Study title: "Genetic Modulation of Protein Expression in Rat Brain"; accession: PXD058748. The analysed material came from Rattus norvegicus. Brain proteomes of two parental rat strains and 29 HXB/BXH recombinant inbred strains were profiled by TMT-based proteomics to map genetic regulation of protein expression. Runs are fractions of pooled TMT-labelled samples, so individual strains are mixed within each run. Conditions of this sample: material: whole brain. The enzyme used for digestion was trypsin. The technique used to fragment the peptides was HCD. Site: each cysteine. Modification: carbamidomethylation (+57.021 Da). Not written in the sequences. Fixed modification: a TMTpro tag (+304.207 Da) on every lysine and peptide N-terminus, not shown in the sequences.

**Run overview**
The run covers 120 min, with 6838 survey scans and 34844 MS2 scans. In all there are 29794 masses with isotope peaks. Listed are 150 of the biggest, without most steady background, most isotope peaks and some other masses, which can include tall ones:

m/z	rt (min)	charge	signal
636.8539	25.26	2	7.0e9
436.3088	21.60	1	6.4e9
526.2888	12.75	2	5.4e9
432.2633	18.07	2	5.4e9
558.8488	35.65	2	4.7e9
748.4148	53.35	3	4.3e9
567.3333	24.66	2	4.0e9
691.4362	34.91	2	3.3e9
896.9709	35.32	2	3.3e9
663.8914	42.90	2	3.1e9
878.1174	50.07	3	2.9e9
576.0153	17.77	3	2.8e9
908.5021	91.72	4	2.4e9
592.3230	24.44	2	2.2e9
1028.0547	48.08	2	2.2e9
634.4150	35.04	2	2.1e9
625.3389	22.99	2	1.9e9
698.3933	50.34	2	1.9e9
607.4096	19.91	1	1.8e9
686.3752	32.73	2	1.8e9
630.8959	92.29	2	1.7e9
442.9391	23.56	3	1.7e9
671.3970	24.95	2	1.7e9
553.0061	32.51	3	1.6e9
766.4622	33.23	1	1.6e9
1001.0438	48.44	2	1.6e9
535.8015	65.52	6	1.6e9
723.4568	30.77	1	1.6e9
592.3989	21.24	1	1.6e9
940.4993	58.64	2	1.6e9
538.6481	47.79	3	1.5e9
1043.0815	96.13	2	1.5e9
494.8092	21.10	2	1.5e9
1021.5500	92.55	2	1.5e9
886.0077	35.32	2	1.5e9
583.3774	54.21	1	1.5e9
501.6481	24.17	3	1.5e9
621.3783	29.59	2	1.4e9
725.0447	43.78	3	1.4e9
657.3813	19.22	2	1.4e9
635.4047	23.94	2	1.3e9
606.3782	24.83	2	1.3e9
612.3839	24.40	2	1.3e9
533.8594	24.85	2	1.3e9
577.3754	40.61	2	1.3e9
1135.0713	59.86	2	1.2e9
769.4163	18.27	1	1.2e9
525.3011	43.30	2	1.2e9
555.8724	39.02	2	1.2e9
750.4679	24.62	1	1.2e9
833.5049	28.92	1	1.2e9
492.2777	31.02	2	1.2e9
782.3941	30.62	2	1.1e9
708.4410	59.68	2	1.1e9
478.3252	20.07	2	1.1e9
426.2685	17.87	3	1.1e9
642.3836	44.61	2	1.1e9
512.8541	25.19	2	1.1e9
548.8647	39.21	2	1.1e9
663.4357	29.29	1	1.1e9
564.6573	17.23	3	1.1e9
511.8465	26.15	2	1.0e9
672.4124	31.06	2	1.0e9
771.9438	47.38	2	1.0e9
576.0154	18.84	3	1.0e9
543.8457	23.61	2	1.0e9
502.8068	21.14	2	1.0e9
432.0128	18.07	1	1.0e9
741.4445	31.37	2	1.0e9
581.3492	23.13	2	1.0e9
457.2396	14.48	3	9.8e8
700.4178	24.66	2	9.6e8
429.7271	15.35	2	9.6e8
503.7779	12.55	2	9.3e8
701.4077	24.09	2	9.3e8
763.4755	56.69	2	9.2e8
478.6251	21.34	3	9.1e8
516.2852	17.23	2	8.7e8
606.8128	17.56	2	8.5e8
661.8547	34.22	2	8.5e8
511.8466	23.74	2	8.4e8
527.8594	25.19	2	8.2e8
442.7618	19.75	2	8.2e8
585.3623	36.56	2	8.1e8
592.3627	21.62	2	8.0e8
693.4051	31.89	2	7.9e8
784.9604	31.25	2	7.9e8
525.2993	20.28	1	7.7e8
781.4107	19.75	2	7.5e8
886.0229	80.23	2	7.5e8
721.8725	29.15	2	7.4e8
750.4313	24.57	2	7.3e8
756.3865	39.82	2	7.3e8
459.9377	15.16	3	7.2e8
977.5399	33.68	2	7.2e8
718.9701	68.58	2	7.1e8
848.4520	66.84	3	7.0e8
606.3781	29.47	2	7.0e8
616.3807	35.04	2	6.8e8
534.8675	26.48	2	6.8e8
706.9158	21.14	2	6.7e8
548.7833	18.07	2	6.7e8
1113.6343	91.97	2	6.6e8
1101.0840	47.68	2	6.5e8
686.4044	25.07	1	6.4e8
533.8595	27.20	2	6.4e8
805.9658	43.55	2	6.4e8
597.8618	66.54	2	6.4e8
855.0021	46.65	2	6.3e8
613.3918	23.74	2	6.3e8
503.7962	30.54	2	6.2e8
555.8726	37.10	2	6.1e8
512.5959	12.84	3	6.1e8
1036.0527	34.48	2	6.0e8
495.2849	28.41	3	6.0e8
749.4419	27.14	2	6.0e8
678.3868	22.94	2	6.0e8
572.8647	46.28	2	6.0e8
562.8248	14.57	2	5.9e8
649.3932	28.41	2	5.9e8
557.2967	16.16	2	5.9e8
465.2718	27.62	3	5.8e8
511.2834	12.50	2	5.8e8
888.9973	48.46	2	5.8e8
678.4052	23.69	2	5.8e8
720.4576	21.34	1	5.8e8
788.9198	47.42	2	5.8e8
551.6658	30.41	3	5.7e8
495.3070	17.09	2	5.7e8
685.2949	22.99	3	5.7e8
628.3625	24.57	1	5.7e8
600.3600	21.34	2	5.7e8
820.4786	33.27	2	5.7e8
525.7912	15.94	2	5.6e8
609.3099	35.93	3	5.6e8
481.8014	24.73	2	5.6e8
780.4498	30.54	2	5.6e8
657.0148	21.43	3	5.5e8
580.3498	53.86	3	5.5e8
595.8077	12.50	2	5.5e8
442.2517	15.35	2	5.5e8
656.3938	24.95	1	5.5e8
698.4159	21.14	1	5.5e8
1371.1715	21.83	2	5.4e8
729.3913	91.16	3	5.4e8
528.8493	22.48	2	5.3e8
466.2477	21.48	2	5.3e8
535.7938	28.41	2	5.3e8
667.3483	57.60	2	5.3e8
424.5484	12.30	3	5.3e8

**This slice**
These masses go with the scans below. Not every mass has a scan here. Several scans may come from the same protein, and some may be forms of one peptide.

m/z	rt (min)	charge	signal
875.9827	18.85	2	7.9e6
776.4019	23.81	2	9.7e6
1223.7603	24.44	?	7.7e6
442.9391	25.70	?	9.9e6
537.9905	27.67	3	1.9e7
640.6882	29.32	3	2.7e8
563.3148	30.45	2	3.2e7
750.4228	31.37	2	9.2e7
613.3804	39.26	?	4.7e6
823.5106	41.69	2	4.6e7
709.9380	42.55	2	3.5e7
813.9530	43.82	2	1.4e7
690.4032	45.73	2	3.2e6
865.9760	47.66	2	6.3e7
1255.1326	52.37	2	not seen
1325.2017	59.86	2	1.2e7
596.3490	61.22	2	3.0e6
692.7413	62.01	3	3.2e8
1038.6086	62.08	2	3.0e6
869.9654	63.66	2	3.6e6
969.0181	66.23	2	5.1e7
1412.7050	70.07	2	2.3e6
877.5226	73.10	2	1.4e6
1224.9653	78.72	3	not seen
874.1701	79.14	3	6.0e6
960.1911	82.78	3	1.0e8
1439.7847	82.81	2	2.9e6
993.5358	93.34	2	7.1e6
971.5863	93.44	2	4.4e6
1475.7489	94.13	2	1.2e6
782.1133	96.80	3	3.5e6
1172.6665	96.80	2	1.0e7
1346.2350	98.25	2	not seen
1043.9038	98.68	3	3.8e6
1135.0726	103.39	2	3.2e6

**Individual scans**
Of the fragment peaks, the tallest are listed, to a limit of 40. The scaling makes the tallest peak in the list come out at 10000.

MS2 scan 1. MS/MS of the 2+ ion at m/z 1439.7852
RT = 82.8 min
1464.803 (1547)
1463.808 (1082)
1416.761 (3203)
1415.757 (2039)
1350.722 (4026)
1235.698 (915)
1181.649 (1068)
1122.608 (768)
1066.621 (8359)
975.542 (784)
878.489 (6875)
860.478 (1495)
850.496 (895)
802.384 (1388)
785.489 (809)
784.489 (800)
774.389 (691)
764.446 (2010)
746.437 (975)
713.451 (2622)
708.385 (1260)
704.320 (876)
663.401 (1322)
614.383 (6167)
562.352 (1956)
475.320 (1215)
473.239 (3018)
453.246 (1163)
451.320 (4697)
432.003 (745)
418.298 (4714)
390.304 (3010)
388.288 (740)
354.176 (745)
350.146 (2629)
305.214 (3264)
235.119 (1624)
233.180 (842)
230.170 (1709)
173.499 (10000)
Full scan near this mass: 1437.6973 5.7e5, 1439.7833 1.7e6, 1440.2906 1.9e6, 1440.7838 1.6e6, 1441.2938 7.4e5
Shortlist:
- IGSTTNPFLDIPHDPNAAVYK	99%
Marked peaks: 451.320 is y1, 614.383 is y2, 713.451 is y3, 784.489 is y4, 1066.621 is y7, 1181.649 is y8, 1415.757 is y10, 708.385 is y10(2+), 418.298 is b1, 475.320 is b2, 562.352 is b3, 663.401 is b4, 764.446 is b5, 878.489 is b6, 975.542 is b7, 1122.608 is b8, 1235.698 is b9, 1350.722 is b10, 1463.808 is b11, 746.437 is b5-H2O, 860.478 is b6-H2O, 390.304 is a1, 850.496 is a6, 235.119 is internal PH, 350.146 is internal PHD, 354.176 is internal PNAA, 453.246 is internal PNAAV, 473.239 is internal PFLD, 305.214 is whole tag, 785.489 is y4+i, 1416.761 is y10+i, 1464.803 is b11+i

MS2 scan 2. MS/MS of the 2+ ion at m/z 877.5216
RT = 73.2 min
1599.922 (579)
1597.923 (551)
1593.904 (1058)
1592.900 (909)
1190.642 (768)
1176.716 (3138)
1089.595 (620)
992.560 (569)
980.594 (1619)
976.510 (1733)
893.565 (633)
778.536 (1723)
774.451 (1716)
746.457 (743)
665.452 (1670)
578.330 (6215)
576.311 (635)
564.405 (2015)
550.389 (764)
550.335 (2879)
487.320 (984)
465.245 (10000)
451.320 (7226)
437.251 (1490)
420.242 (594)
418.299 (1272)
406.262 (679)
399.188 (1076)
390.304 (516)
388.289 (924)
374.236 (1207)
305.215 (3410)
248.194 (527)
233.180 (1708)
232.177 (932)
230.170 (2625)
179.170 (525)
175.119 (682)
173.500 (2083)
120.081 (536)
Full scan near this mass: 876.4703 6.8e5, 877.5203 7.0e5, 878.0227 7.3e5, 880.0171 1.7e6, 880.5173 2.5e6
Shortlist:
- CIPVSDLTLK	99%
Marked peaks: 451.320 is y1, 564.405 is y2, 665.452 is y3, 778.536 is y4, 893.565 is y5, 980.594 is y6, 1176.716 is y8, 465.245 is b1, 578.330 is b2, 774.451 is b4, 976.510 is b6, 1089.595 is b7, 1190.642 is b8, 437.251 is a1, 550.335 is a2, 746.457 is a4, 399.188 is internal PVSD, 305.215 is whole tag

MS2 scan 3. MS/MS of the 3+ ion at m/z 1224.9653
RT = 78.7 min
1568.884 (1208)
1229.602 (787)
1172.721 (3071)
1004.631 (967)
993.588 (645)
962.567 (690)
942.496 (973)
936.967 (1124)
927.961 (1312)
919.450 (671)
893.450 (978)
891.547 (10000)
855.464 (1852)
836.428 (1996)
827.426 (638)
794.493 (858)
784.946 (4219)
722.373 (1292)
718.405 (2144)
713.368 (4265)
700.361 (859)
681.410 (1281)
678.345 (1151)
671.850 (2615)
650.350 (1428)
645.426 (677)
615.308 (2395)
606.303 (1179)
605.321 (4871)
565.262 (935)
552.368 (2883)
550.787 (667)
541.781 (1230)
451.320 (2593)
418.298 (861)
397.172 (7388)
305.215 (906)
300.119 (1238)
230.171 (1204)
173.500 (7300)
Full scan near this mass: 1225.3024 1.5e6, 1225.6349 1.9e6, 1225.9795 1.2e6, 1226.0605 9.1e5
Shortlist:
- NADLHSGTELTLDNSMTPPSDPALPLETK	99%
Marked peaks: 451.320 is y1, 552.368 is y2, 681.410 is y3, 794.493 is y4, 891.547 is y5, 1004.631 is y6, 1172.721 is y8, 1568.884 is y12, 784.946 is y12(2+), 605.321 is b3, 718.405 is b4, 855.464 is b5, 942.496 is b6, 550.787 is b8(2+), 1229.602 is b9, 615.308 is b9(2+), 671.850 is b10(2+), 722.373 is b11(2+), 836.428 is b13(2+), 893.450 is b14(2+), 936.967 is b15(2+), 541.781 is b8-H2O(2+), 606.303 is b9-H2O(2+), 713.368 is b11-H2O(2+), 827.426 is b13-H2O(2+), 927.961 is b15-H2O(2+), 300.119 is internal PSD, 397.172 is internal PPSD, 565.262 is internal PPSDPA, 305.215 is whole tag

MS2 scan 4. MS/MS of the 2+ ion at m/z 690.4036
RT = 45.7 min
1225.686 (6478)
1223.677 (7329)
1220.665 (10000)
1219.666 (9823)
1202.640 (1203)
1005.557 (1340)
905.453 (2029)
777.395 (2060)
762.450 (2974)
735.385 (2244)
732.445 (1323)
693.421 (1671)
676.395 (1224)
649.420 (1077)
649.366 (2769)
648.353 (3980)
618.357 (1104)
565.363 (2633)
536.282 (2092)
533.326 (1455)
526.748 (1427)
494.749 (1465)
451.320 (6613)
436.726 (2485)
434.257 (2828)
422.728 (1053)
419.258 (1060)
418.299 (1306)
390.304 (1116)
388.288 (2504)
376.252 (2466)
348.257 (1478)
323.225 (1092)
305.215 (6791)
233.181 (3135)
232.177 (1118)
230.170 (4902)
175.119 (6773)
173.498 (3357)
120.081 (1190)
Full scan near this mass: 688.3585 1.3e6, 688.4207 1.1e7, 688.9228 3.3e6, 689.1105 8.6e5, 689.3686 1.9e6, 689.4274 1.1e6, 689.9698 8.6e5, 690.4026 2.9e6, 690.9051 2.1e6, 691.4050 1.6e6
Shortlist:
- ACLILTTQR	98%
Marked peaks: 175.119 is y1, 618.357 is y5, 376.252 is b1, 536.282 is b2, 649.366 is b3, 762.450 is b4, 348.257 is a1, 305.215 is whole tag

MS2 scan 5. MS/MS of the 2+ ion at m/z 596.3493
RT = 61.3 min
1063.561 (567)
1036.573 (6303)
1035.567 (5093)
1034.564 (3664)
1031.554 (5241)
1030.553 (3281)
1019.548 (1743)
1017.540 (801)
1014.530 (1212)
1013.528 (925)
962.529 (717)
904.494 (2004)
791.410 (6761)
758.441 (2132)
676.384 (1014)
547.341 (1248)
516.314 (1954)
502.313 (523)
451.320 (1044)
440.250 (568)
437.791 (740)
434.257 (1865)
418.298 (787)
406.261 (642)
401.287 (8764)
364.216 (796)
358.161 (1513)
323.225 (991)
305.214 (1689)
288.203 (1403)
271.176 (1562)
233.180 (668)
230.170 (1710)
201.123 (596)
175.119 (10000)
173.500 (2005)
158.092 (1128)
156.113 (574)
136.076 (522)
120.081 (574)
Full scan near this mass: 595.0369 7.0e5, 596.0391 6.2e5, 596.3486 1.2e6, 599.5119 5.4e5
Shortlist:
- EIEDLLR	45%
- ELEDLLR	45%
Marked peaks (first sequence): 175.119 is y1, 288.203 is y2, 401.287 is y3, 516.314 is y4, 758.441 is y6, 434.257 is b1, 547.341 is b2, 676.384 is b3, 791.410 is b4, 904.494 is b5, 158.092 is y1-NH3, 271.176 is y2-NH3, 406.261 is a1, 358.161 is internal IED, 305.214 is whole tag

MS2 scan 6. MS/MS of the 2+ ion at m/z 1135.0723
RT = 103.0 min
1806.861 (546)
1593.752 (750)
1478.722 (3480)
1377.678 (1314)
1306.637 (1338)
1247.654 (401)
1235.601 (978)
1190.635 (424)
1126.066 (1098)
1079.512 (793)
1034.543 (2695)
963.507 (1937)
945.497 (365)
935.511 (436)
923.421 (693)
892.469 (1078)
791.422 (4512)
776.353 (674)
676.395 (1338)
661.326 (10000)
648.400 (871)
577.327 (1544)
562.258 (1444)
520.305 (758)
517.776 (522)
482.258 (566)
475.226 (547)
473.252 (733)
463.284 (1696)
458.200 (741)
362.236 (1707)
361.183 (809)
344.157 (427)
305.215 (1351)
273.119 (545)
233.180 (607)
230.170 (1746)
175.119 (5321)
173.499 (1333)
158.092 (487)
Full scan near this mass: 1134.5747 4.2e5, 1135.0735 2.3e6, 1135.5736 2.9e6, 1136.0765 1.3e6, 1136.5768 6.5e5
Shortlist:
- GTGGVDTAAVGGVFDVSNADR	99%
Marked peaks: 175.119 is y1, 361.183 is y3, 475.226 is y4, 562.258 is y5, 661.326 is y6, 776.353 is y7, 923.421 is y8, 1079.512 is y10, 1235.601 is y12, 1306.637 is y13, 1377.678 is y14, 1478.722 is y15, 1593.752 is y16, 1806.861 is y19, 362.236 is b1, 463.284 is b2, 520.305 is b3, 577.327 is b4, 676.395 is b5, 791.422 is b6, 892.469 is b7, 963.507 is b8, 1034.543 is b9, 1190.635 is b11, 1247.654 is b12, 158.092 is y1-NH3, 273.119 is y2-NH3, 344.157 is y3-NH3, 458.200 is y4-NH3, 945.497 is b8-H2O, 648.400 is a5, 935.511 is a8, 1126.066 is parent-H2O(2+), 305.215 is whole tag

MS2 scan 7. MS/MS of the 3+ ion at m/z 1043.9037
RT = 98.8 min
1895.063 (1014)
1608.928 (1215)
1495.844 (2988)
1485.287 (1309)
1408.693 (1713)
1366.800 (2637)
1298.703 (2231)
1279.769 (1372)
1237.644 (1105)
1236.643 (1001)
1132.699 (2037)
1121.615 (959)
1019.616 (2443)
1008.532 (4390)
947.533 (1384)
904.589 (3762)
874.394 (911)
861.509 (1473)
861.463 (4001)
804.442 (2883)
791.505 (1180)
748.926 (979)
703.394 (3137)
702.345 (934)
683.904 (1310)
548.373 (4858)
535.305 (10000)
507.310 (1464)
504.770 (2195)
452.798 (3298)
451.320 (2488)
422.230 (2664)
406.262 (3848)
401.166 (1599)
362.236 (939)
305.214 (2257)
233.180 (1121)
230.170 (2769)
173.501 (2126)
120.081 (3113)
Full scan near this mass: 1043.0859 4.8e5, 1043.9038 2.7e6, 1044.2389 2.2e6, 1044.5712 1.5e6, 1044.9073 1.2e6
Shortlist:
- TEPATGFIDGDLIESFLDISRPK	99%
Marked peaks: 451.320 is y1, 548.373 is y2, 791.505 is y4, 904.589 is y5, 452.798 is y5(2+), 1019.616 is y6, 1132.699 is y7, 1279.769 is y8, 1366.800 is y9, 683.904 is y9(2+), 1495.844 is y10, 1608.928 is y11, 861.509 is y12(2+), 947.533 is y14(2+), 406.262 is b1, 535.305 is b2, 703.394 is b4, 804.442 is b5, 861.463 is b6, 1008.532 is b7, 1121.615 is b8, 1236.643 is b9, 1408.693 is b11, 507.310 is a2, 401.166 is internal IDGD, 120.081 is F immonium, 305.214 is whole tag, 1237.644 is b9+i

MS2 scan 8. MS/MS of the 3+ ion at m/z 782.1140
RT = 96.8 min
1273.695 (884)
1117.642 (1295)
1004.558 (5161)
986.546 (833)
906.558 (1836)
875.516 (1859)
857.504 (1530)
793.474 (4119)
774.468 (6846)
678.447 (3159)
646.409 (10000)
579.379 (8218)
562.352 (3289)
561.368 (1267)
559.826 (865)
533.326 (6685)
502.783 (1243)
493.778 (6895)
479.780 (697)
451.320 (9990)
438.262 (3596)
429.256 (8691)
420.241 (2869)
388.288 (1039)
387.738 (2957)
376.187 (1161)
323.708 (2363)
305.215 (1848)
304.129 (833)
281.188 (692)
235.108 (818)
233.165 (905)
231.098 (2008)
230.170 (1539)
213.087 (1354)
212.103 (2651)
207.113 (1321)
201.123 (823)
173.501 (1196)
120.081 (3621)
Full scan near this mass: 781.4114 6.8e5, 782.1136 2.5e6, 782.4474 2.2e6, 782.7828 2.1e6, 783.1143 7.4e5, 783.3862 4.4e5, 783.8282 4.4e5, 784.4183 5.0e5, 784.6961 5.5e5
Shortlist:
- DLLQTELSSFLDVQK	99%
Marked peaks: 451.320 is y1, 579.379 is y2, 678.447 is y3, 793.474 is y4, 906.558 is y5, 420.241 is b1, 533.326 is b2, 646.409 is b3, 774.468 is b4, 875.516 is b5, 1004.558 is b6, 1117.642 is b7, 561.368 is y2-H2O, 562.352 is y2-NH3, 857.504 is b5-H2O, 986.546 is b6-H2O, 1273.695 is b9-H2O, 201.123 is internal LS, 207.113 is internal SF-CO, 213.087 is internal TE-H2O, 231.098 is internal TE, 235.108 is internal SF, 376.187 is internal FLD, 120.081 is F immonium, 305.215 is whole tag

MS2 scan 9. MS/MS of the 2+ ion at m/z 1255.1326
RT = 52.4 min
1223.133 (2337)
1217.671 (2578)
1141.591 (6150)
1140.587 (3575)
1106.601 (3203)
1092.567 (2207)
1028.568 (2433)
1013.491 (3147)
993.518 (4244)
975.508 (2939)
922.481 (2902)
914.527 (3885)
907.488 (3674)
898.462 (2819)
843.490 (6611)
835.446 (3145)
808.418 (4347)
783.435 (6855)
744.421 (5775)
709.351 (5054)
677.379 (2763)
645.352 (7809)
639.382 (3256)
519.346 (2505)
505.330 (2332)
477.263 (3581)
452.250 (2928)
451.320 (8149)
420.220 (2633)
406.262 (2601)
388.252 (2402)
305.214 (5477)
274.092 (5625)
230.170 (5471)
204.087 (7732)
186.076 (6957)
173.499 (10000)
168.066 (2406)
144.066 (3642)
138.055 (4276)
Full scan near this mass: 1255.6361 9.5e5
Shortlist:
- M(+15.99)QEVVANLQYDDGSGMK	99%
Marked peaks: 451.320 is y1, 639.382 is y3, 783.435 is y5, 898.462 is y6, 1013.491 is y7, 452.250 is b1, 709.351 is b3, 808.418 is b4, 907.488 is b5, 1092.567 is b7, 645.352 is b3-CH4SO, 744.421 is b4-CH4SO, 843.490 is b5-CH4SO, 914.527 is b6-CH4SO, 1028.568 is b7-CH4SO, 1223.133 is parent-CH4SO(2+), 305.214 is whole tag

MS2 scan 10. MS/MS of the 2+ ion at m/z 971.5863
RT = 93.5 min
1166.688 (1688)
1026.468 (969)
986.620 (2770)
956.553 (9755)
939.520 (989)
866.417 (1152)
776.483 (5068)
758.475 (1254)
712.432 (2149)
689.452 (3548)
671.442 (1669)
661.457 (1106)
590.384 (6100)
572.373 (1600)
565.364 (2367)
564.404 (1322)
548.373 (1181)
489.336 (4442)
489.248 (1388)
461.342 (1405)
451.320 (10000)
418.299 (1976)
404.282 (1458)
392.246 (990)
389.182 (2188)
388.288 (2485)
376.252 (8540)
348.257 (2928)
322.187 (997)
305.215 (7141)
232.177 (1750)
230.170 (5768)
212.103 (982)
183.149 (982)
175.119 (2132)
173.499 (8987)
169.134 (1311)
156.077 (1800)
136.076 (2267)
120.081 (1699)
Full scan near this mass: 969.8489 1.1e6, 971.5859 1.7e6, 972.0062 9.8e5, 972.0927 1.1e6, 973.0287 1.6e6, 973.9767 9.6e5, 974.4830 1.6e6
Shortlist:
- AITVSPIPFFNK	99%
Marked peaks: 451.320 is y1, 565.364 is y2, 712.432 is y3, 956.553 is y5, 1166.688 is y7, 376.252 is b1, 489.336 is b2, 590.384 is b3, 689.452 is b4, 776.483 is b5, 986.620 is b7, 939.520 is y5-NH3, 572.373 is b3-H2O, 671.442 is b4-H2O, 758.475 is b5-H2O, 348.257 is a1, 461.342 is a2, 661.457 is a4, 120.081 is F immonium, 305.215 is whole tag

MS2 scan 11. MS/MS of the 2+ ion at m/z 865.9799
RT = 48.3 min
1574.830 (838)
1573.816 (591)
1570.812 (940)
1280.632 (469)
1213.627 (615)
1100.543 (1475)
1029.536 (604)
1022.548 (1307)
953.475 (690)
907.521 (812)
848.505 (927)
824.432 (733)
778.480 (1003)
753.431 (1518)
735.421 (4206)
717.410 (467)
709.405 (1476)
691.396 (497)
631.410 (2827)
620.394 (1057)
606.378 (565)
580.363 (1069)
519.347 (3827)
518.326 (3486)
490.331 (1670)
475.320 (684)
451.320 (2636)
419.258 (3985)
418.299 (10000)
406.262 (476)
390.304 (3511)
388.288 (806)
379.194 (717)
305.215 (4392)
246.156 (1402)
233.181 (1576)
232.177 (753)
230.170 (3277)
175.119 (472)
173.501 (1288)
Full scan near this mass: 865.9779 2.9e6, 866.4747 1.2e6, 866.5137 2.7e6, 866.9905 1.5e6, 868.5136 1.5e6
Shortlist:
- NVIFEDEEK	99%
Marked peaks: 451.320 is y1, 580.363 is y2, 709.405 is y3, 824.432 is y4, 953.475 is y5, 1100.543 is y6, 1213.627 is y7, 419.258 is b1, 518.326 is b2, 631.410 is b3, 778.480 is b4, 907.521 is b5, 1022.548 is b6, 1280.632 is b8, 691.396 is y3-H2O, 490.331 is a2, 305.215 is whole tag

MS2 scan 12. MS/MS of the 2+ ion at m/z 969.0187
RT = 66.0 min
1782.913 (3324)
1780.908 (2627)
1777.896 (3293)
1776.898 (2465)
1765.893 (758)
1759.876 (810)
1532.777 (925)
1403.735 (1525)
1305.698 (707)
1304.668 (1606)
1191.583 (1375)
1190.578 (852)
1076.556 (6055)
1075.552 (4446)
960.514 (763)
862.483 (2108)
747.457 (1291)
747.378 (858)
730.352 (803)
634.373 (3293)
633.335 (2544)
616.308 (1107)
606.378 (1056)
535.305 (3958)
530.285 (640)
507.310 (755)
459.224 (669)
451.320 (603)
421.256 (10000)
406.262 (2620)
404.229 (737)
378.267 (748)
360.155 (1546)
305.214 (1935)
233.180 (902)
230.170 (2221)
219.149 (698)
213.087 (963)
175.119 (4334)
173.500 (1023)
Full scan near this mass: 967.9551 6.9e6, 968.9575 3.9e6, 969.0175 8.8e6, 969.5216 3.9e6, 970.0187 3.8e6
Shortlist:
- TEVIDNTLNPDFVR	99%
Marked peaks: 175.119 is y1, 421.256 is y3, 633.335 is y5, 747.378 is y6, 1075.552 is y9, 1190.578 is y10, 406.262 is b1, 535.305 is b2, 634.373 is b3, 747.457 is b4, 862.483 is b5, 404.229 is y3-NH3, 616.308 is y5-NH3, 730.352 is y6-NH3, 378.267 is a1, 507.310 is a2, 606.378 is a3, 960.514 is parent-NH3(2+), 213.087 is internal PD, 360.155 is internal PDF, 459.224 is internal PDFV, 305.214 is whole tag

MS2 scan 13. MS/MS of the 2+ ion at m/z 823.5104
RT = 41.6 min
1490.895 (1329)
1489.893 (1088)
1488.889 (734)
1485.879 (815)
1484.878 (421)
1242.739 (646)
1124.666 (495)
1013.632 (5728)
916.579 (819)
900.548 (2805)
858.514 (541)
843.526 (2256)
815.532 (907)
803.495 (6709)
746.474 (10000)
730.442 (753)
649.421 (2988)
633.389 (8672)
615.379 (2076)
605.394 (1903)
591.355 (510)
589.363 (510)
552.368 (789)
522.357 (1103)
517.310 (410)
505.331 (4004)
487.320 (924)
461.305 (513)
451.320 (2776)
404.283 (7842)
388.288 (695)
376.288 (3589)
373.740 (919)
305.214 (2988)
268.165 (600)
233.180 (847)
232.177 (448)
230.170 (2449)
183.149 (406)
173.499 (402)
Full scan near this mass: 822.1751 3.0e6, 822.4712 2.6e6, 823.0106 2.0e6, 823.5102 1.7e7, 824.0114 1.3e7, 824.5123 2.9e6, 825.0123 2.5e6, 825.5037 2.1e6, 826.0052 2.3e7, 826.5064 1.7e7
Shortlist:
- VTQPLGPPTK	99%
Marked peaks: 451.320 is y1, 552.368 is y2, 649.421 is y3, 746.474 is y4, 803.495 is y5, 916.579 is y6, 1013.632 is y7, 1242.739 is y9, 404.283 is b1, 505.331 is b2, 633.389 is b3, 730.442 is b4, 843.526 is b5, 900.548 is b6, 1124.666 is y8-NH3, 487.320 is b2-H2O, 615.379 is b3-H2O, 376.288 is a1, 605.394 is a3, 815.532 is a5, 268.165 is internal PLG, 305.214 is whole tag

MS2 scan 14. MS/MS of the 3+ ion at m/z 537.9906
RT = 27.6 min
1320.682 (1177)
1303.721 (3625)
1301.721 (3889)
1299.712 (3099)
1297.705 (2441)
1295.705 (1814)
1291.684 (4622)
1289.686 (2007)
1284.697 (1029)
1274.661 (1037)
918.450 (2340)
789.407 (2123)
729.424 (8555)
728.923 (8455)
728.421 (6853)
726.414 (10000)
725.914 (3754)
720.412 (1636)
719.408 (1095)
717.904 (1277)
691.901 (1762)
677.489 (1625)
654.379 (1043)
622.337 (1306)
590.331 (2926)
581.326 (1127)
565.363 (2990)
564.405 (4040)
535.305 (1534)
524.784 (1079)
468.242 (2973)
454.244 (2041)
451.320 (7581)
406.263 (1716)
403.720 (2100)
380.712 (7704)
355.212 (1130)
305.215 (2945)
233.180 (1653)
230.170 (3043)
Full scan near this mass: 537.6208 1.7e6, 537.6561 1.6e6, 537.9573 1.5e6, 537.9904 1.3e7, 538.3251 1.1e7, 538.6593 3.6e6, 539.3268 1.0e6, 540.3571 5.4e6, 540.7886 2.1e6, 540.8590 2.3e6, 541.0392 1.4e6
Shortlist:
- TERDELLK	99%
Marked peaks: 451.320 is y1, 564.405 is y2, 677.489 is y3, 406.263 is b1, 535.305 is b2, 403.720 is b4(2+), 468.242 is b5(2+), 524.784 is b6(2+), 581.326 is b7(2+), 789.407 is b4-NH3, 918.450 is b5-NH3, 305.215 is whole tag

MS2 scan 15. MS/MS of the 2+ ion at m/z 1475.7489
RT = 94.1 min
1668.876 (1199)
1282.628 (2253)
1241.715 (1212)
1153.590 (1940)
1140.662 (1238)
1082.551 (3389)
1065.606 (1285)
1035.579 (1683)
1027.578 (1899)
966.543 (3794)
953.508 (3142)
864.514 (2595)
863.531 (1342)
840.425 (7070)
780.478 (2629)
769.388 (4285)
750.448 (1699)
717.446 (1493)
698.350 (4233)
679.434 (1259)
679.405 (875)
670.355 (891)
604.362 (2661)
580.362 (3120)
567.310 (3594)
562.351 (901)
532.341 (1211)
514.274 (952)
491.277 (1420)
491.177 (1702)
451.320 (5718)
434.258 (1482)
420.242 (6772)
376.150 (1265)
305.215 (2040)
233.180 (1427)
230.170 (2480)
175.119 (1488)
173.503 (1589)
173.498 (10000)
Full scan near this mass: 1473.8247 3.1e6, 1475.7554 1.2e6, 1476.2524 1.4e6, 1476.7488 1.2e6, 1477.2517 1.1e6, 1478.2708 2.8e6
Shortlist:
- DFMAALEAEPYDDIVGETVEK	99%
Marked peaks: 451.320 is y1, 580.362 is y2, 679.434 is y3, 780.478 is y4, 966.543 is y6, 1065.606 is y7, 1668.876 is y12, 420.242 is b1, 567.310 is b2, 698.350 is b3, 769.388 is b4, 840.425 is b5, 953.508 is b6, 1082.551 is b7, 1153.590 is b8, 1282.628 is b9, 562.351 is y2-H2O, 670.355 is a3, 376.150 is internal PYD, 491.177 is internal PYDD, 305.215 is whole tag

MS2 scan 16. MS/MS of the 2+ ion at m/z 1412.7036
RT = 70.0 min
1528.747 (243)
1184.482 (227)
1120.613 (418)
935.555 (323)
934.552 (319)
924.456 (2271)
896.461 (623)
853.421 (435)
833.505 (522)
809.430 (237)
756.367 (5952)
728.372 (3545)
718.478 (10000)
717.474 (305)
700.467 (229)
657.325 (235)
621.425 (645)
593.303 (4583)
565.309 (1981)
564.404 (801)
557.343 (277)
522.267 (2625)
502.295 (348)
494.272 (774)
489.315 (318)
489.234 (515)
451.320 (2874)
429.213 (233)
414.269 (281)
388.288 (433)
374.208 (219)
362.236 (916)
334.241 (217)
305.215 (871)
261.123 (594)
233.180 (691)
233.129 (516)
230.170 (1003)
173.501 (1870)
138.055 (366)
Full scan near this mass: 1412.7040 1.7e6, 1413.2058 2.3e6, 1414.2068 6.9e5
Shortlist:
- GCAYPAPYLDEYGETDPGLK	99%
Marked peaks: 451.320 is y1, 564.404 is y2, 621.425 is y3, 718.478 is y4, 833.505 is y5, 934.552 is y6, 1120.613 is y8, 362.236 is b1, 522.267 is b2, 593.303 is b3, 756.367 is b4, 853.421 is b5, 924.456 is b6, 700.467 is y4-H2O, 334.241 is a1, 494.272 is a2, 565.309 is a3, 728.372 is a4, 896.461 is a6, 233.129 is internal YP-CO, 261.123 is internal YP, 374.208 is internal PYL, 429.213 is internal YPAP, 489.234 is internal PYLD, 657.325 is internal PAPYLD, 305.215 is whole tag, 935.555 is y6+i

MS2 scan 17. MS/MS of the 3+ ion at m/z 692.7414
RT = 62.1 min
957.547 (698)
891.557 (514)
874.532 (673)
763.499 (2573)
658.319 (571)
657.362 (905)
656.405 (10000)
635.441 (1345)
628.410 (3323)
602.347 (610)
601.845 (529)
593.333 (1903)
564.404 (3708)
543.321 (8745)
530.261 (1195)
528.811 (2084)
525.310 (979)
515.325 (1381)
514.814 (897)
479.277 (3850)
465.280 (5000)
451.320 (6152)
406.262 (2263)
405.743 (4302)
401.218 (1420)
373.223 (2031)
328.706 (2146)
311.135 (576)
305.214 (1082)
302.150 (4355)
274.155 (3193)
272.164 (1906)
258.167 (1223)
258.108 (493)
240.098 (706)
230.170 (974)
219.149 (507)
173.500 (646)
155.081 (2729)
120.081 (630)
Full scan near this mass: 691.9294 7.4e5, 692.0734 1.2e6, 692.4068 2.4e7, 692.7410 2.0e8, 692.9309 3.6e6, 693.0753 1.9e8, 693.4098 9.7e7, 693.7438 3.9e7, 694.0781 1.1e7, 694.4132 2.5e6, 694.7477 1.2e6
Shortlist:
- THLPGFVEQAGALK	99%
Marked peaks: 451.320 is y1, 564.404 is y2, 635.441 is y3, 763.499 is y5, 891.557 is y6, 406.262 is b1, 543.321 is b2, 272.164 is b2(2+), 656.405 is b3, 328.706 is b3(2+), 405.743 is b5(2+), 957.547 is b6, 479.277 is b6(2+), 528.811 is b7(2+), 593.333 is b8(2+), 657.362 is b9(2+), 874.532 is y6-NH3, 525.310 is b2-H2O, 515.325 is a2, 628.410 is a3, 155.081 is internal PG, 240.098 is internal EQ-H2O, 258.108 is internal EQ, 302.150 is internal PGF, 401.218 is internal PGFV, 530.261 is internal PGFVE, 658.319 is internal PGFVEQ, 120.081 is F immonium, 305.214 is whole tag

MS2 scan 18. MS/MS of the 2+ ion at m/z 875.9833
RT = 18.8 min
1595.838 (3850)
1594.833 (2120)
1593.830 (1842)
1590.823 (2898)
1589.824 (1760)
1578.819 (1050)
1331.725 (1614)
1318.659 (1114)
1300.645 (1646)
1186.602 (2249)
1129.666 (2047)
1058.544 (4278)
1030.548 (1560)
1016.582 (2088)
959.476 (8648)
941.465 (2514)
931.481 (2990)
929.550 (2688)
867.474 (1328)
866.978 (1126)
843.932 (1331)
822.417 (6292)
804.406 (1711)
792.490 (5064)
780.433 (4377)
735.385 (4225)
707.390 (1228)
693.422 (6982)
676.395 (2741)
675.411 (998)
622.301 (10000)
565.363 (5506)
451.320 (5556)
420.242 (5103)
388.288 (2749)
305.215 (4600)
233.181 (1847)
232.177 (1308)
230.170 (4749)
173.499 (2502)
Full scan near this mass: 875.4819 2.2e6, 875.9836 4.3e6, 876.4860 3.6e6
Shortlist:
- DSDLSHVQNK	99%
Marked peaks: 451.320 is y1, 565.363 is y2, 693.422 is y3, 792.490 is y4, 929.550 is y5, 1016.582 is y6, 1129.666 is y7, 1331.725 is y9, 420.242 is b1, 622.301 is b3, 735.385 is b4, 822.417 is b5, 959.476 is b6, 1058.544 is b7, 1186.602 is b8, 1300.645 is b9, 675.411 is y3-H2O, 676.395 is y3-NH3, 804.406 is b5-H2O, 941.465 is b6-H2O, 707.390 is a4, 931.481 is a6, 1030.548 is a7, 866.978 is parent-H2O(2+), 867.474 is parent-NH3(2+), 305.215 is whole tag

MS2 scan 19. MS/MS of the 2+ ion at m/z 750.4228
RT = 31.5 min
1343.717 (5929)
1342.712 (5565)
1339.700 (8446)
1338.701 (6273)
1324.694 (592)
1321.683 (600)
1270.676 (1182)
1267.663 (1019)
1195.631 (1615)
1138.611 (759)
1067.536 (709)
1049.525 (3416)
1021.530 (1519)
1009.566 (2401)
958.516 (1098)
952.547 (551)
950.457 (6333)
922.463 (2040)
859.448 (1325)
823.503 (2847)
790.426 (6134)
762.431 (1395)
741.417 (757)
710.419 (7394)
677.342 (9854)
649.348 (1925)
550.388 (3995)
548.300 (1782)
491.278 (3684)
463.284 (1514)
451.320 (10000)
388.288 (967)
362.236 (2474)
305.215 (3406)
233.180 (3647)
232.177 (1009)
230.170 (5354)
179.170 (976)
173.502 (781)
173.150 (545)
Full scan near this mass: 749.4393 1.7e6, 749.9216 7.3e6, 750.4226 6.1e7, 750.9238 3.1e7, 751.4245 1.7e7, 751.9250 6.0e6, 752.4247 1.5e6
Shortlist:
- GEGEICVK	99%
Marked peaks: 451.320 is y1, 550.388 is y2, 710.419 is y3, 823.503 is y4, 952.547 is y5, 1009.566 is y6, 1138.611 is y7, 362.236 is b1, 491.278 is b2, 548.300 is b3, 677.342 is b4, 790.426 is b5, 950.457 is b6, 1049.525 is b7, 463.284 is a2, 649.348 is a4, 762.431 is a5, 922.463 is a6, 1021.530 is a7, 741.417 is parent-H2O(2+), 305.215 is whole tag

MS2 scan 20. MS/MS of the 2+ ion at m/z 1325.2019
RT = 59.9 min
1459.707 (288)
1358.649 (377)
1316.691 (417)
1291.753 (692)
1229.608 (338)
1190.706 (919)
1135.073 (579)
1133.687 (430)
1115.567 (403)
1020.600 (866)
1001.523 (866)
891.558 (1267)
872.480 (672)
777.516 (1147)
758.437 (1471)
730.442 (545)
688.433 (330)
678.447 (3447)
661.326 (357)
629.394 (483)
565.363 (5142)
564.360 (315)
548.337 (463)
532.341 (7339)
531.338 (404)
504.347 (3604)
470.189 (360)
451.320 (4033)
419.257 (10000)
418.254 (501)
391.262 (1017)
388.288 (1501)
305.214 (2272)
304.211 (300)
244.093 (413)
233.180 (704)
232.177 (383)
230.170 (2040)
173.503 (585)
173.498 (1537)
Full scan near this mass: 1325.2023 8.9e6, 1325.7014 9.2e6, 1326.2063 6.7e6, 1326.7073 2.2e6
Shortlist:
- NLPENENNETGLENVINK	99%
Marked peaks: 451.320 is y1, 565.363 is y2, 678.447 is y3, 777.516 is y4, 891.558 is y5, 1020.600 is y6, 1133.687 is y7, 1190.706 is y8, 1291.753 is y9, 419.257 is b1, 532.341 is b2, 629.394 is b3, 758.437 is b4, 872.480 is b5, 1001.523 is b6, 1115.567 is b7, 1229.608 is b8, 1358.649 is b9, 1459.707 is b10, 548.337 is y2-NH3, 391.262 is a1, 504.347 is a2, 730.442 is a4, 1316.691 is parent-NH3(2+), 244.093 is internal EN, 470.189 is internal PENE, 305.214 is whole tag

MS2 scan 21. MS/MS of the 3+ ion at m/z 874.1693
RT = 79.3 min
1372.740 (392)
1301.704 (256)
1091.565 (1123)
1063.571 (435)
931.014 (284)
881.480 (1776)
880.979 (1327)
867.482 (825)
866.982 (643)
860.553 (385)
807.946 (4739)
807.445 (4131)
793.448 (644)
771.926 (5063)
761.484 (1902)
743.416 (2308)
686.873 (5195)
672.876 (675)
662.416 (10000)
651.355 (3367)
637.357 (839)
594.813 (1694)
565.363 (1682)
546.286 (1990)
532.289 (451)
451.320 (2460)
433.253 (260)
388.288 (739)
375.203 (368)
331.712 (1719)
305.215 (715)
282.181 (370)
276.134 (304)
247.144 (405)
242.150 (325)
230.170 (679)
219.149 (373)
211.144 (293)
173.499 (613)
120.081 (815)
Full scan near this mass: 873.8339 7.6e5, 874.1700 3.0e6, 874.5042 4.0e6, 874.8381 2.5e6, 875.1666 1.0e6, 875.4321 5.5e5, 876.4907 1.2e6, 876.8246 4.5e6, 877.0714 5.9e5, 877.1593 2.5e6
Shortlist:
- RSPESTEPLALGAFVVPNK	99%
Marked peaks: 451.320 is y1, 565.363 is y2, 662.416 is y3, 331.712 is y3(2+), 761.484 is y4, 860.553 is y5, 1091.565 is b7, 546.286 is b7(2+), 594.813 is b8(2+), 1301.704 is b9, 651.355 is b9(2+), 1372.740 is b10, 686.873 is b10(2+), 743.416 is b11(2+), 771.926 is b12(2+), 807.445 is b13(2+), 880.979 is b14(2+), 1063.571 is a7, 211.144 is internal PL, 219.149 is internal FV-CO, 242.150 is internal ALG, 247.144 is internal FV, 276.134 is internal GAF, 282.181 is internal PLA, 375.203 is internal GAFV, 120.081 is F immonium, 305.215 is whole tag, 807.946 is b13(2+)+i, 881.480 is b14(2+)+i

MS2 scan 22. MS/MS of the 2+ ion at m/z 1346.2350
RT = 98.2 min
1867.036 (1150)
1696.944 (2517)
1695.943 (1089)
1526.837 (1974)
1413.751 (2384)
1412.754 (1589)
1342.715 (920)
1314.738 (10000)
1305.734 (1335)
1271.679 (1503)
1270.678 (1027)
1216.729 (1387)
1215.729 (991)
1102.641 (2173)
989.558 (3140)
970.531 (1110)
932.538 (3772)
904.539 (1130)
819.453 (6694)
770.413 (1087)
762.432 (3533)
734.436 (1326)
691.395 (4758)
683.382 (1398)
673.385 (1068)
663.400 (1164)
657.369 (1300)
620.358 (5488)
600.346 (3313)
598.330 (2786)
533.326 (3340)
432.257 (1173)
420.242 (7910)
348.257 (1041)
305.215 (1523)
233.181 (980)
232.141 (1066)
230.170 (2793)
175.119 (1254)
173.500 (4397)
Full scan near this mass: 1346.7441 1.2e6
Shortlist:
- DLSAAGIGLLAAATQSLSM(+15.99)PASLGR	99%
Marked peaks: 175.119 is y1, 232.141 is y2, 432.257 is y4, 600.346 is y6, 420.242 is b1, 533.326 is b2, 620.358 is b3, 691.395 is b4, 762.432 is b5, 819.453 is b6, 932.538 is b7, 989.558 is b8, 1102.641 is b9, 1215.729 is b10, 683.382 is y7-CH4SO, 770.413 is y8-CH4SO, 970.531 is y10-CH4SO, 1270.678 is y13-CH4SO, 1412.754 is y15-CH4SO, 1695.943 is y18-CH4SO, 673.385 is b4-H2O, 663.400 is a4, 734.436 is a5, 904.539 is a7, 305.215 is whole tag, 1216.729 is b10+i, 1271.679 is y13-CH4SO+i, 1413.751 is y15-CH4SO+i

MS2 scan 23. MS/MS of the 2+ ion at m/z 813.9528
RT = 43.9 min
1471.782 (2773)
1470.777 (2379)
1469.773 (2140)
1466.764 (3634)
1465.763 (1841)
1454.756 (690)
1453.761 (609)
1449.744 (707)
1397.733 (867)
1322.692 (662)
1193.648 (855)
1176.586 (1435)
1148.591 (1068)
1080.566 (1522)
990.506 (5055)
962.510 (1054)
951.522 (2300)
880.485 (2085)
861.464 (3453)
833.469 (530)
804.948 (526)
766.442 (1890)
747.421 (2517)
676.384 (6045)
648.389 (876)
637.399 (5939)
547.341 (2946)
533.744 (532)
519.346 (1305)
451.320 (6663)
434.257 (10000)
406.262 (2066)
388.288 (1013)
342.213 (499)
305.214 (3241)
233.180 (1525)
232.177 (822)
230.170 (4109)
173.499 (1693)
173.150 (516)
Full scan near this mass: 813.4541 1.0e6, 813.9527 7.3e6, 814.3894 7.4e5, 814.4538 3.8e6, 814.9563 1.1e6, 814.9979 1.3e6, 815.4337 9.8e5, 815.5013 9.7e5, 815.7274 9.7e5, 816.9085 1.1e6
Shortlist:
- EIEANEWK	99%
Marked peaks: 451.320 is y1, 637.399 is y2, 766.442 is y3, 880.485 is y4, 951.522 is y5, 1080.566 is y6, 1193.648 is y7, 434.257 is b1, 547.341 is b2, 676.384 is b3, 747.421 is b4, 861.464 is b5, 990.506 is b6, 1176.586 is b7, 406.262 is a1, 519.346 is a2, 648.389 is a3, 833.469 is a5, 962.510 is a6, 1148.591 is a7, 804.948 is parent-H2O(2+), 305.214 is whole tag

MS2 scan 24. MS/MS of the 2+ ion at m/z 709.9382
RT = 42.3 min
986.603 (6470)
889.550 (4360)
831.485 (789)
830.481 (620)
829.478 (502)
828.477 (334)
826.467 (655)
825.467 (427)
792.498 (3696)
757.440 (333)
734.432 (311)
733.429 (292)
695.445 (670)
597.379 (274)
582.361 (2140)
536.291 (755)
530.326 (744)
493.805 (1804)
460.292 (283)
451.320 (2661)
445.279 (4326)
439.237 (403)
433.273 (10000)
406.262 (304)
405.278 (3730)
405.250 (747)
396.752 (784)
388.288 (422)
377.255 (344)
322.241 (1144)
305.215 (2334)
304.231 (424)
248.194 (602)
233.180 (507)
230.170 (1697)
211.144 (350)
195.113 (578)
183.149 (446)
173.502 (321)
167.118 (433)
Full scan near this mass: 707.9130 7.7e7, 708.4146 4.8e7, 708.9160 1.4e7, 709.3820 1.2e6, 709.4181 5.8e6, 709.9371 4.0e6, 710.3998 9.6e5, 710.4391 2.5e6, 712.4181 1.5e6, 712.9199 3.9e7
Shortlist:
- QPPPLMK	99%
Marked peaks: 451.320 is y1, 582.361 is y2, 695.445 is y3, 792.498 is y4, 396.752 is y4(2+), 889.550 is y5, 445.279 is y5(2+), 986.603 is y6, 493.805 is y6(2+), 433.273 is b1, 530.326 is b2, 405.278 is a1, 167.118 is internal PP-CO, 183.149 is internal PL-CO, 195.113 is internal PP, 211.144 is internal PL, 405.250 is internal PPPL, 439.237 is internal PPLM, 536.291 is internal PPPLM, 305.215 is whole tag

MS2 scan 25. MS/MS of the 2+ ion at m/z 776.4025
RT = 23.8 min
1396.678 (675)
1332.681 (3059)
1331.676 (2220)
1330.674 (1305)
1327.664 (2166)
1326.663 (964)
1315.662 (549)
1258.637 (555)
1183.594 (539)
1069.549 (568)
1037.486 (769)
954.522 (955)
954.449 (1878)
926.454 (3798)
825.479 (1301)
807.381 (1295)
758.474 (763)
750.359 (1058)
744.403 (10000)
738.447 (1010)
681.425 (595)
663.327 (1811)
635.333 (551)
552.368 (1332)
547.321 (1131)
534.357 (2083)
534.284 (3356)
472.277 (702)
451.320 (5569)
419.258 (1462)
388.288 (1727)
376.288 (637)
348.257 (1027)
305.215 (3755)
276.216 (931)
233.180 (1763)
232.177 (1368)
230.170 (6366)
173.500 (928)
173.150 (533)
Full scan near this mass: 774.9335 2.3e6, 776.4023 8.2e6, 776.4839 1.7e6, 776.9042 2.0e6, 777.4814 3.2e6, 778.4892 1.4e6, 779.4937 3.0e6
Shortlist:
- NDESGFM(+15.99)K	99%
Marked peaks: 451.320 is y1, 419.258 is b1, 534.284 is b2, 663.327 is b3, 750.359 is b4, 807.381 is b5, 954.449 is b6, 534.357 is y2-CH4SO, 681.425 is y3-CH4SO, 738.447 is y4-CH4SO, 825.479 is y5-CH4SO, 954.522 is y6-CH4SO, 1069.549 is y7-CH4SO, 1037.486 is b7-CH4SO, 635.333 is a3, 926.454 is a6, 744.403 is parent-CH4SO(2+), 305.215 is whole tag

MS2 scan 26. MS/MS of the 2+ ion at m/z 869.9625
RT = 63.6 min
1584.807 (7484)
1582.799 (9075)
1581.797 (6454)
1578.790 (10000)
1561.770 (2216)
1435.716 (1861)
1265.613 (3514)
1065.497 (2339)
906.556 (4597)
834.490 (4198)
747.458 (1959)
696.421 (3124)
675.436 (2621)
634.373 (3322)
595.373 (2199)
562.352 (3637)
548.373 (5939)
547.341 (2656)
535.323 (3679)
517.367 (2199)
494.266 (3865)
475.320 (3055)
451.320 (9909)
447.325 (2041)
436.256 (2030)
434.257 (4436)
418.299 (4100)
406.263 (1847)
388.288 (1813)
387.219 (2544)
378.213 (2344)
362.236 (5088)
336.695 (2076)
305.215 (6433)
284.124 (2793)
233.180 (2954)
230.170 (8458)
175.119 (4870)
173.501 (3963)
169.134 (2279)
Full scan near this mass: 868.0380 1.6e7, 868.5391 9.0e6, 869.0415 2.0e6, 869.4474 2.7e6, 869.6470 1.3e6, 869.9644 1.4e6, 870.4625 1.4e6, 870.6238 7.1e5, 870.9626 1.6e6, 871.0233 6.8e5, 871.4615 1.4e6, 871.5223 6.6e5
Shortlist:
- GLSISGNGPCLGFR	90%
Marked peaks: 175.119 is y1, 362.236 is b1, 475.320 is b2, 562.352 is b3, 675.436 is b4, 447.325 is a2, 305.215 is whole tag

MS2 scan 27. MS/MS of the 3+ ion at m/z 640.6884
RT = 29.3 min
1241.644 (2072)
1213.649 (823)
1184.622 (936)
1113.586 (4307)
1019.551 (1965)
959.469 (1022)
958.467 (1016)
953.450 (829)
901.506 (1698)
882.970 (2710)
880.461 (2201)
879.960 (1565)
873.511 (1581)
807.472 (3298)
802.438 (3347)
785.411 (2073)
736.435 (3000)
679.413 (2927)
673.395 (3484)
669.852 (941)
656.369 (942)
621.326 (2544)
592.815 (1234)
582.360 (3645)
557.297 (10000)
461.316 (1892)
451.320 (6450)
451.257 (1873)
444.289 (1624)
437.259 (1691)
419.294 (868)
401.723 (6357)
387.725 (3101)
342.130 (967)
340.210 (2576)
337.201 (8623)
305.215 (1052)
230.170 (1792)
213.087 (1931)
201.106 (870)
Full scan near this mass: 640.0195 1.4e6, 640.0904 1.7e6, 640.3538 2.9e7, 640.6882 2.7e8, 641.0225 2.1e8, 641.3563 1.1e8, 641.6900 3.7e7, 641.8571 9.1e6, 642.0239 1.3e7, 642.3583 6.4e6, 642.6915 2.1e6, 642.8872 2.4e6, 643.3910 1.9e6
Shortlist:
- RPDEVPDAGPMK	99%
Marked peaks: 451.320 is y1, 582.360 is y2, 679.413 is y3, 340.210 is y3(2+), 736.435 is y4, 807.472 is y5, 1019.551 is y7, 461.316 is b1, 673.395 is b3, 337.201 is b3(2+), 802.438 is b4, 401.723 is b4(2+), 901.506 is b5, 451.257 is b5(2+), 1113.586 is b7, 557.297 is b7(2+), 1184.622 is b8, 592.815 is b8(2+), 1241.644 is b9, 621.326 is b9(2+), 669.852 is b10(2+), 656.369 is b3-NH3, 785.411 is b4-NH3, 873.511 is a5, 1213.649 is a9, 213.087 is internal PD, 342.130 is internal PDE, 305.215 is whole tag

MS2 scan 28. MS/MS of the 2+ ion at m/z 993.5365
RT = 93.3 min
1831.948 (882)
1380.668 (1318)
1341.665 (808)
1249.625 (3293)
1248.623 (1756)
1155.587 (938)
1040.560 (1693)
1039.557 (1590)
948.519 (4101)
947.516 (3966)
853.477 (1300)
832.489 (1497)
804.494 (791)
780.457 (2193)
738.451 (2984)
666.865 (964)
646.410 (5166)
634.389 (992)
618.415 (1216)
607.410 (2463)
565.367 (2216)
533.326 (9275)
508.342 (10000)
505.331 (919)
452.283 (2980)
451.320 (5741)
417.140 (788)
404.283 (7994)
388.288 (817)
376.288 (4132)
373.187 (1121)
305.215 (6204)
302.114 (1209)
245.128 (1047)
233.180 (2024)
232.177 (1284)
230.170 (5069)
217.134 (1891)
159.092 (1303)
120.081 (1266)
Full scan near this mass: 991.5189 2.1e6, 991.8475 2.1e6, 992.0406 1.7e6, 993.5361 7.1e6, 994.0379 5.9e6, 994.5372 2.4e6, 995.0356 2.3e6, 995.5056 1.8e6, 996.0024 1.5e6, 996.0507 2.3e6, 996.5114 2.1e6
Shortlist:
- VELWDWDMVGK	99%
Marked peaks: 451.320 is y1, 508.342 is y2, 607.410 is y3, 738.451 is y4, 853.477 is y5, 1039.557 is y6, 404.283 is b1, 533.326 is b2, 646.410 is b3, 832.489 is b4, 947.516 is b5, 1248.623 is b7, 376.288 is a1, 505.331 is a2, 618.415 is a3, 804.494 is a4, 302.114 is internal WD, 417.140 is internal DWD, 159.092 is W immonium, 305.215 is whole tag, 948.519 is b5+i, 1040.560 is y6+i

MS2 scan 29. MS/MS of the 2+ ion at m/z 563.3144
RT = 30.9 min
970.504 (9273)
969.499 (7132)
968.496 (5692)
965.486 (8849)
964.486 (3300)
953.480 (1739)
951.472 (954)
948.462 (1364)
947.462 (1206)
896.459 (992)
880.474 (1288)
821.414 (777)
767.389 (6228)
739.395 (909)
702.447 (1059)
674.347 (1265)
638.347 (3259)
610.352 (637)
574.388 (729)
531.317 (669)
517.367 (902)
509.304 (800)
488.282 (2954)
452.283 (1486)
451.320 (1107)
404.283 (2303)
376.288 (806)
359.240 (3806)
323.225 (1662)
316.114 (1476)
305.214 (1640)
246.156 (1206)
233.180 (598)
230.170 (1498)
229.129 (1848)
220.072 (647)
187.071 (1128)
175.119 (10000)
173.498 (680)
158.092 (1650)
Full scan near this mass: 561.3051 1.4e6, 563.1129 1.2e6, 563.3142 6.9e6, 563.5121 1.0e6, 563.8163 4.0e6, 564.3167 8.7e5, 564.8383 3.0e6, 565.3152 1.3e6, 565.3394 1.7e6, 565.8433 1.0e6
Shortlist:
- FGEEIAR	99%
Marked peaks: 175.119 is y1, 246.156 is y2, 359.240 is y3, 488.282 is y4, 674.347 is y6, 452.283 is b1, 509.304 is b2, 638.347 is b3, 767.389 is b4, 880.474 is b5, 158.092 is y1-NH3, 229.129 is y2-NH3, 610.352 is a3, 739.395 is a4, 316.114 is internal GEE, 305.214 is whole tag

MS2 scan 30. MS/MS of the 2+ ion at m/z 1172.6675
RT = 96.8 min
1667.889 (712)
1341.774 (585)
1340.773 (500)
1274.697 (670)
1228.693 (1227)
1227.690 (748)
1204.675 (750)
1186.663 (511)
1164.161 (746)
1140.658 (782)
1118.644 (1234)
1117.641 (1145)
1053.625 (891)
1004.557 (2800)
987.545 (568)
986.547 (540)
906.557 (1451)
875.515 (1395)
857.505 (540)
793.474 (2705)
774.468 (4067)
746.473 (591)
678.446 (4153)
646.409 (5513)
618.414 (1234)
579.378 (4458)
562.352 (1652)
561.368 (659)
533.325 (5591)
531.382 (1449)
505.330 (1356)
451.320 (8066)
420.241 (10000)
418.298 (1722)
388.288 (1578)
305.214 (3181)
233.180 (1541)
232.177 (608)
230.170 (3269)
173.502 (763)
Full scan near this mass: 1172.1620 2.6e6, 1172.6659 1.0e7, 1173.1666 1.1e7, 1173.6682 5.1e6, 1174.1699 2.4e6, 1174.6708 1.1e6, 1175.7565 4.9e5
Same neutral mass as scan 8, at another charge and at about the same time. Recurring here: scan 8's b5, b6, b7, y1, y2, y3, y4 and y5.
Shortlist:
- DLLQTELSSFLDVQK	99%
Marked peaks: 451.320 is y1, 579.378 is y2, 678.446 is y3, 793.474 is y4, 906.557 is y5, 1053.625 is y6, 1140.658 is y7, 1227.690 is y8, 1340.773 is y9, 420.241 is b1, 533.325 is b2, 646.409 is b3, 774.468 is b4, 875.515 is b5, 1004.557 is b6, 1117.641 is b7, 1204.675 is b8, 561.368 is y2-H2O, 562.352 is y2-NH3, 857.505 is b5-H2O, 986.547 is b6-H2O, 1186.663 is b8-H2O, 505.330 is a2, 618.414 is a3, 746.473 is a4, 1164.161 is parent-NH3(2+), 305.214 is whole tag, 987.545 is b6-H2O+i, 1118.644 is b7+i, 1341.774 is y9+i

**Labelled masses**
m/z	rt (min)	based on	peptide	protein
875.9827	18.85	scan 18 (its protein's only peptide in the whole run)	DSDLSHVQNK	Syncrip (rests on one peptide)
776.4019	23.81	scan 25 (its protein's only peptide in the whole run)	NDESGFM(+15.99)K	Pmch (rests on one peptide)
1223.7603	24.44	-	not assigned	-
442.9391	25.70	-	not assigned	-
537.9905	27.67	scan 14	TERDELLK	Pdcd6ip
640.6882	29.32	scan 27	RPDEVPDAGPMK	Nptn
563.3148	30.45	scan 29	FGEEIAR	Pdcd6ip
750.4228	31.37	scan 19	GEGEICVK	Acsl6
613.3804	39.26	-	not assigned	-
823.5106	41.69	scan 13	VTQPLGPPTK	Nos1
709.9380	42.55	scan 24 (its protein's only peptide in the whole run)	QPPPLMK	Tp53i11 (rests on one peptide)
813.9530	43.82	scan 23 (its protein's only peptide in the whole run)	EIEANEWK	Tacc1 (rests on one peptide)
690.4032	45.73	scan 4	ACLILTTQR	Mtor
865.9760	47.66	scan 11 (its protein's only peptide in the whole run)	NVIFEDEEK	Gga1 (rests on one peptide)
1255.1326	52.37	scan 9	M(+15.99)QEVVANLQYDDGSGMK	Ddb1
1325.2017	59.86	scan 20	NLPENENNETGLENVINK	Ubr1
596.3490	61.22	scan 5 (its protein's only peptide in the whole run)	EIEDLLR (I or L uncertain)	Chd8 (or a close relative) (rests on one peptide)
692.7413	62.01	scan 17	THLPGFVEQAGALK	Prdx5
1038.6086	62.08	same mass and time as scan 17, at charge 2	THLPGFVEQAGALK	Prdx5
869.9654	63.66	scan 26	GLSISGNGPCLGFR	Acsl6
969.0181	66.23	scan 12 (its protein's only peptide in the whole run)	TEVIDNTLNPDFVR	Cpne9 (rests on one peptide)
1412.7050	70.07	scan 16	GCAYPAPYLDEYGETDPGLK	Ubr1
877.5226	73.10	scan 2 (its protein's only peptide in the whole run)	CIPVSDLTLK	Slc49a4 (rests on one peptide)
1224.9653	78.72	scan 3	NADLHSGTELTLDNSMTPPSDPALPLETK	Map4
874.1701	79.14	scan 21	RSPESTEPLALGAFVVPNK	Exog
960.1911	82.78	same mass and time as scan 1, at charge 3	IGSTTNPFLDIPHDPNAAVYK	Psd3
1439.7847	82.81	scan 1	IGSTTNPFLDIPHDPNAAVYK	Psd3
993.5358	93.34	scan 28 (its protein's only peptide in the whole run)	VELWDWDMVGK	Rasal1 (rests on one peptide)
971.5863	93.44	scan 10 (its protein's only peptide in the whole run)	AITVSPIPFFNK	Dnajc6 (rests on one peptide)
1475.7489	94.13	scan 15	DFMAALEAEPYDDIVGETVEK	Map4
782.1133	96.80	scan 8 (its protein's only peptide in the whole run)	DLLQTELSSFLDVQK	S100a1 (rests on one peptide)
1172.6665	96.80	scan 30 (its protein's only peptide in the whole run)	DLLQTELSSFLDVQK	S100a1 (rests on one peptide)
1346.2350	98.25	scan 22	DLSAAGIGLLAAATQSLSM(+15.99)PASLGR	Matr3
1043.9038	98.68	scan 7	TEPATGFIDGDLIESFLDISRPK	Ddb1
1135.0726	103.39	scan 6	GTGGVDTAAVGGVFDVSNADR	Ckb

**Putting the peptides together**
- Scans 3 and 15: 2 peptides of Microtubule-associated protein (Map4, A0A8I6ART8). These scans cover residues 24-44 and 530-558 of its 2207 residues.
- Scans 7 and 9: 2 peptides of DNA damage-binding protein 1 (Ddb1, Q9ESW0). These scans cover residues 1082-1121 of its 1140 residues.
- Scans 14 and 29: 2 peptides of Programmed cell death 6-interacting protein (Pdcd6ip, Q9QZA2). These scans cover residues 275-281 and 705-712 of its 873 residues.
- Scans 16 and 20: 2 peptides of E3 ubiquitin-protein ligase (Ubr1, D5MTG9). These scans cover residues 789-806 and 1692-1711 of its 1757 residues.
- Scans 19 and 26: 2 peptides of Long-chain-fatty-acid--CoA ligase 6 (Acsl6, P33124). These scans cover residues 99-112 and 504-511 of its 697 residues.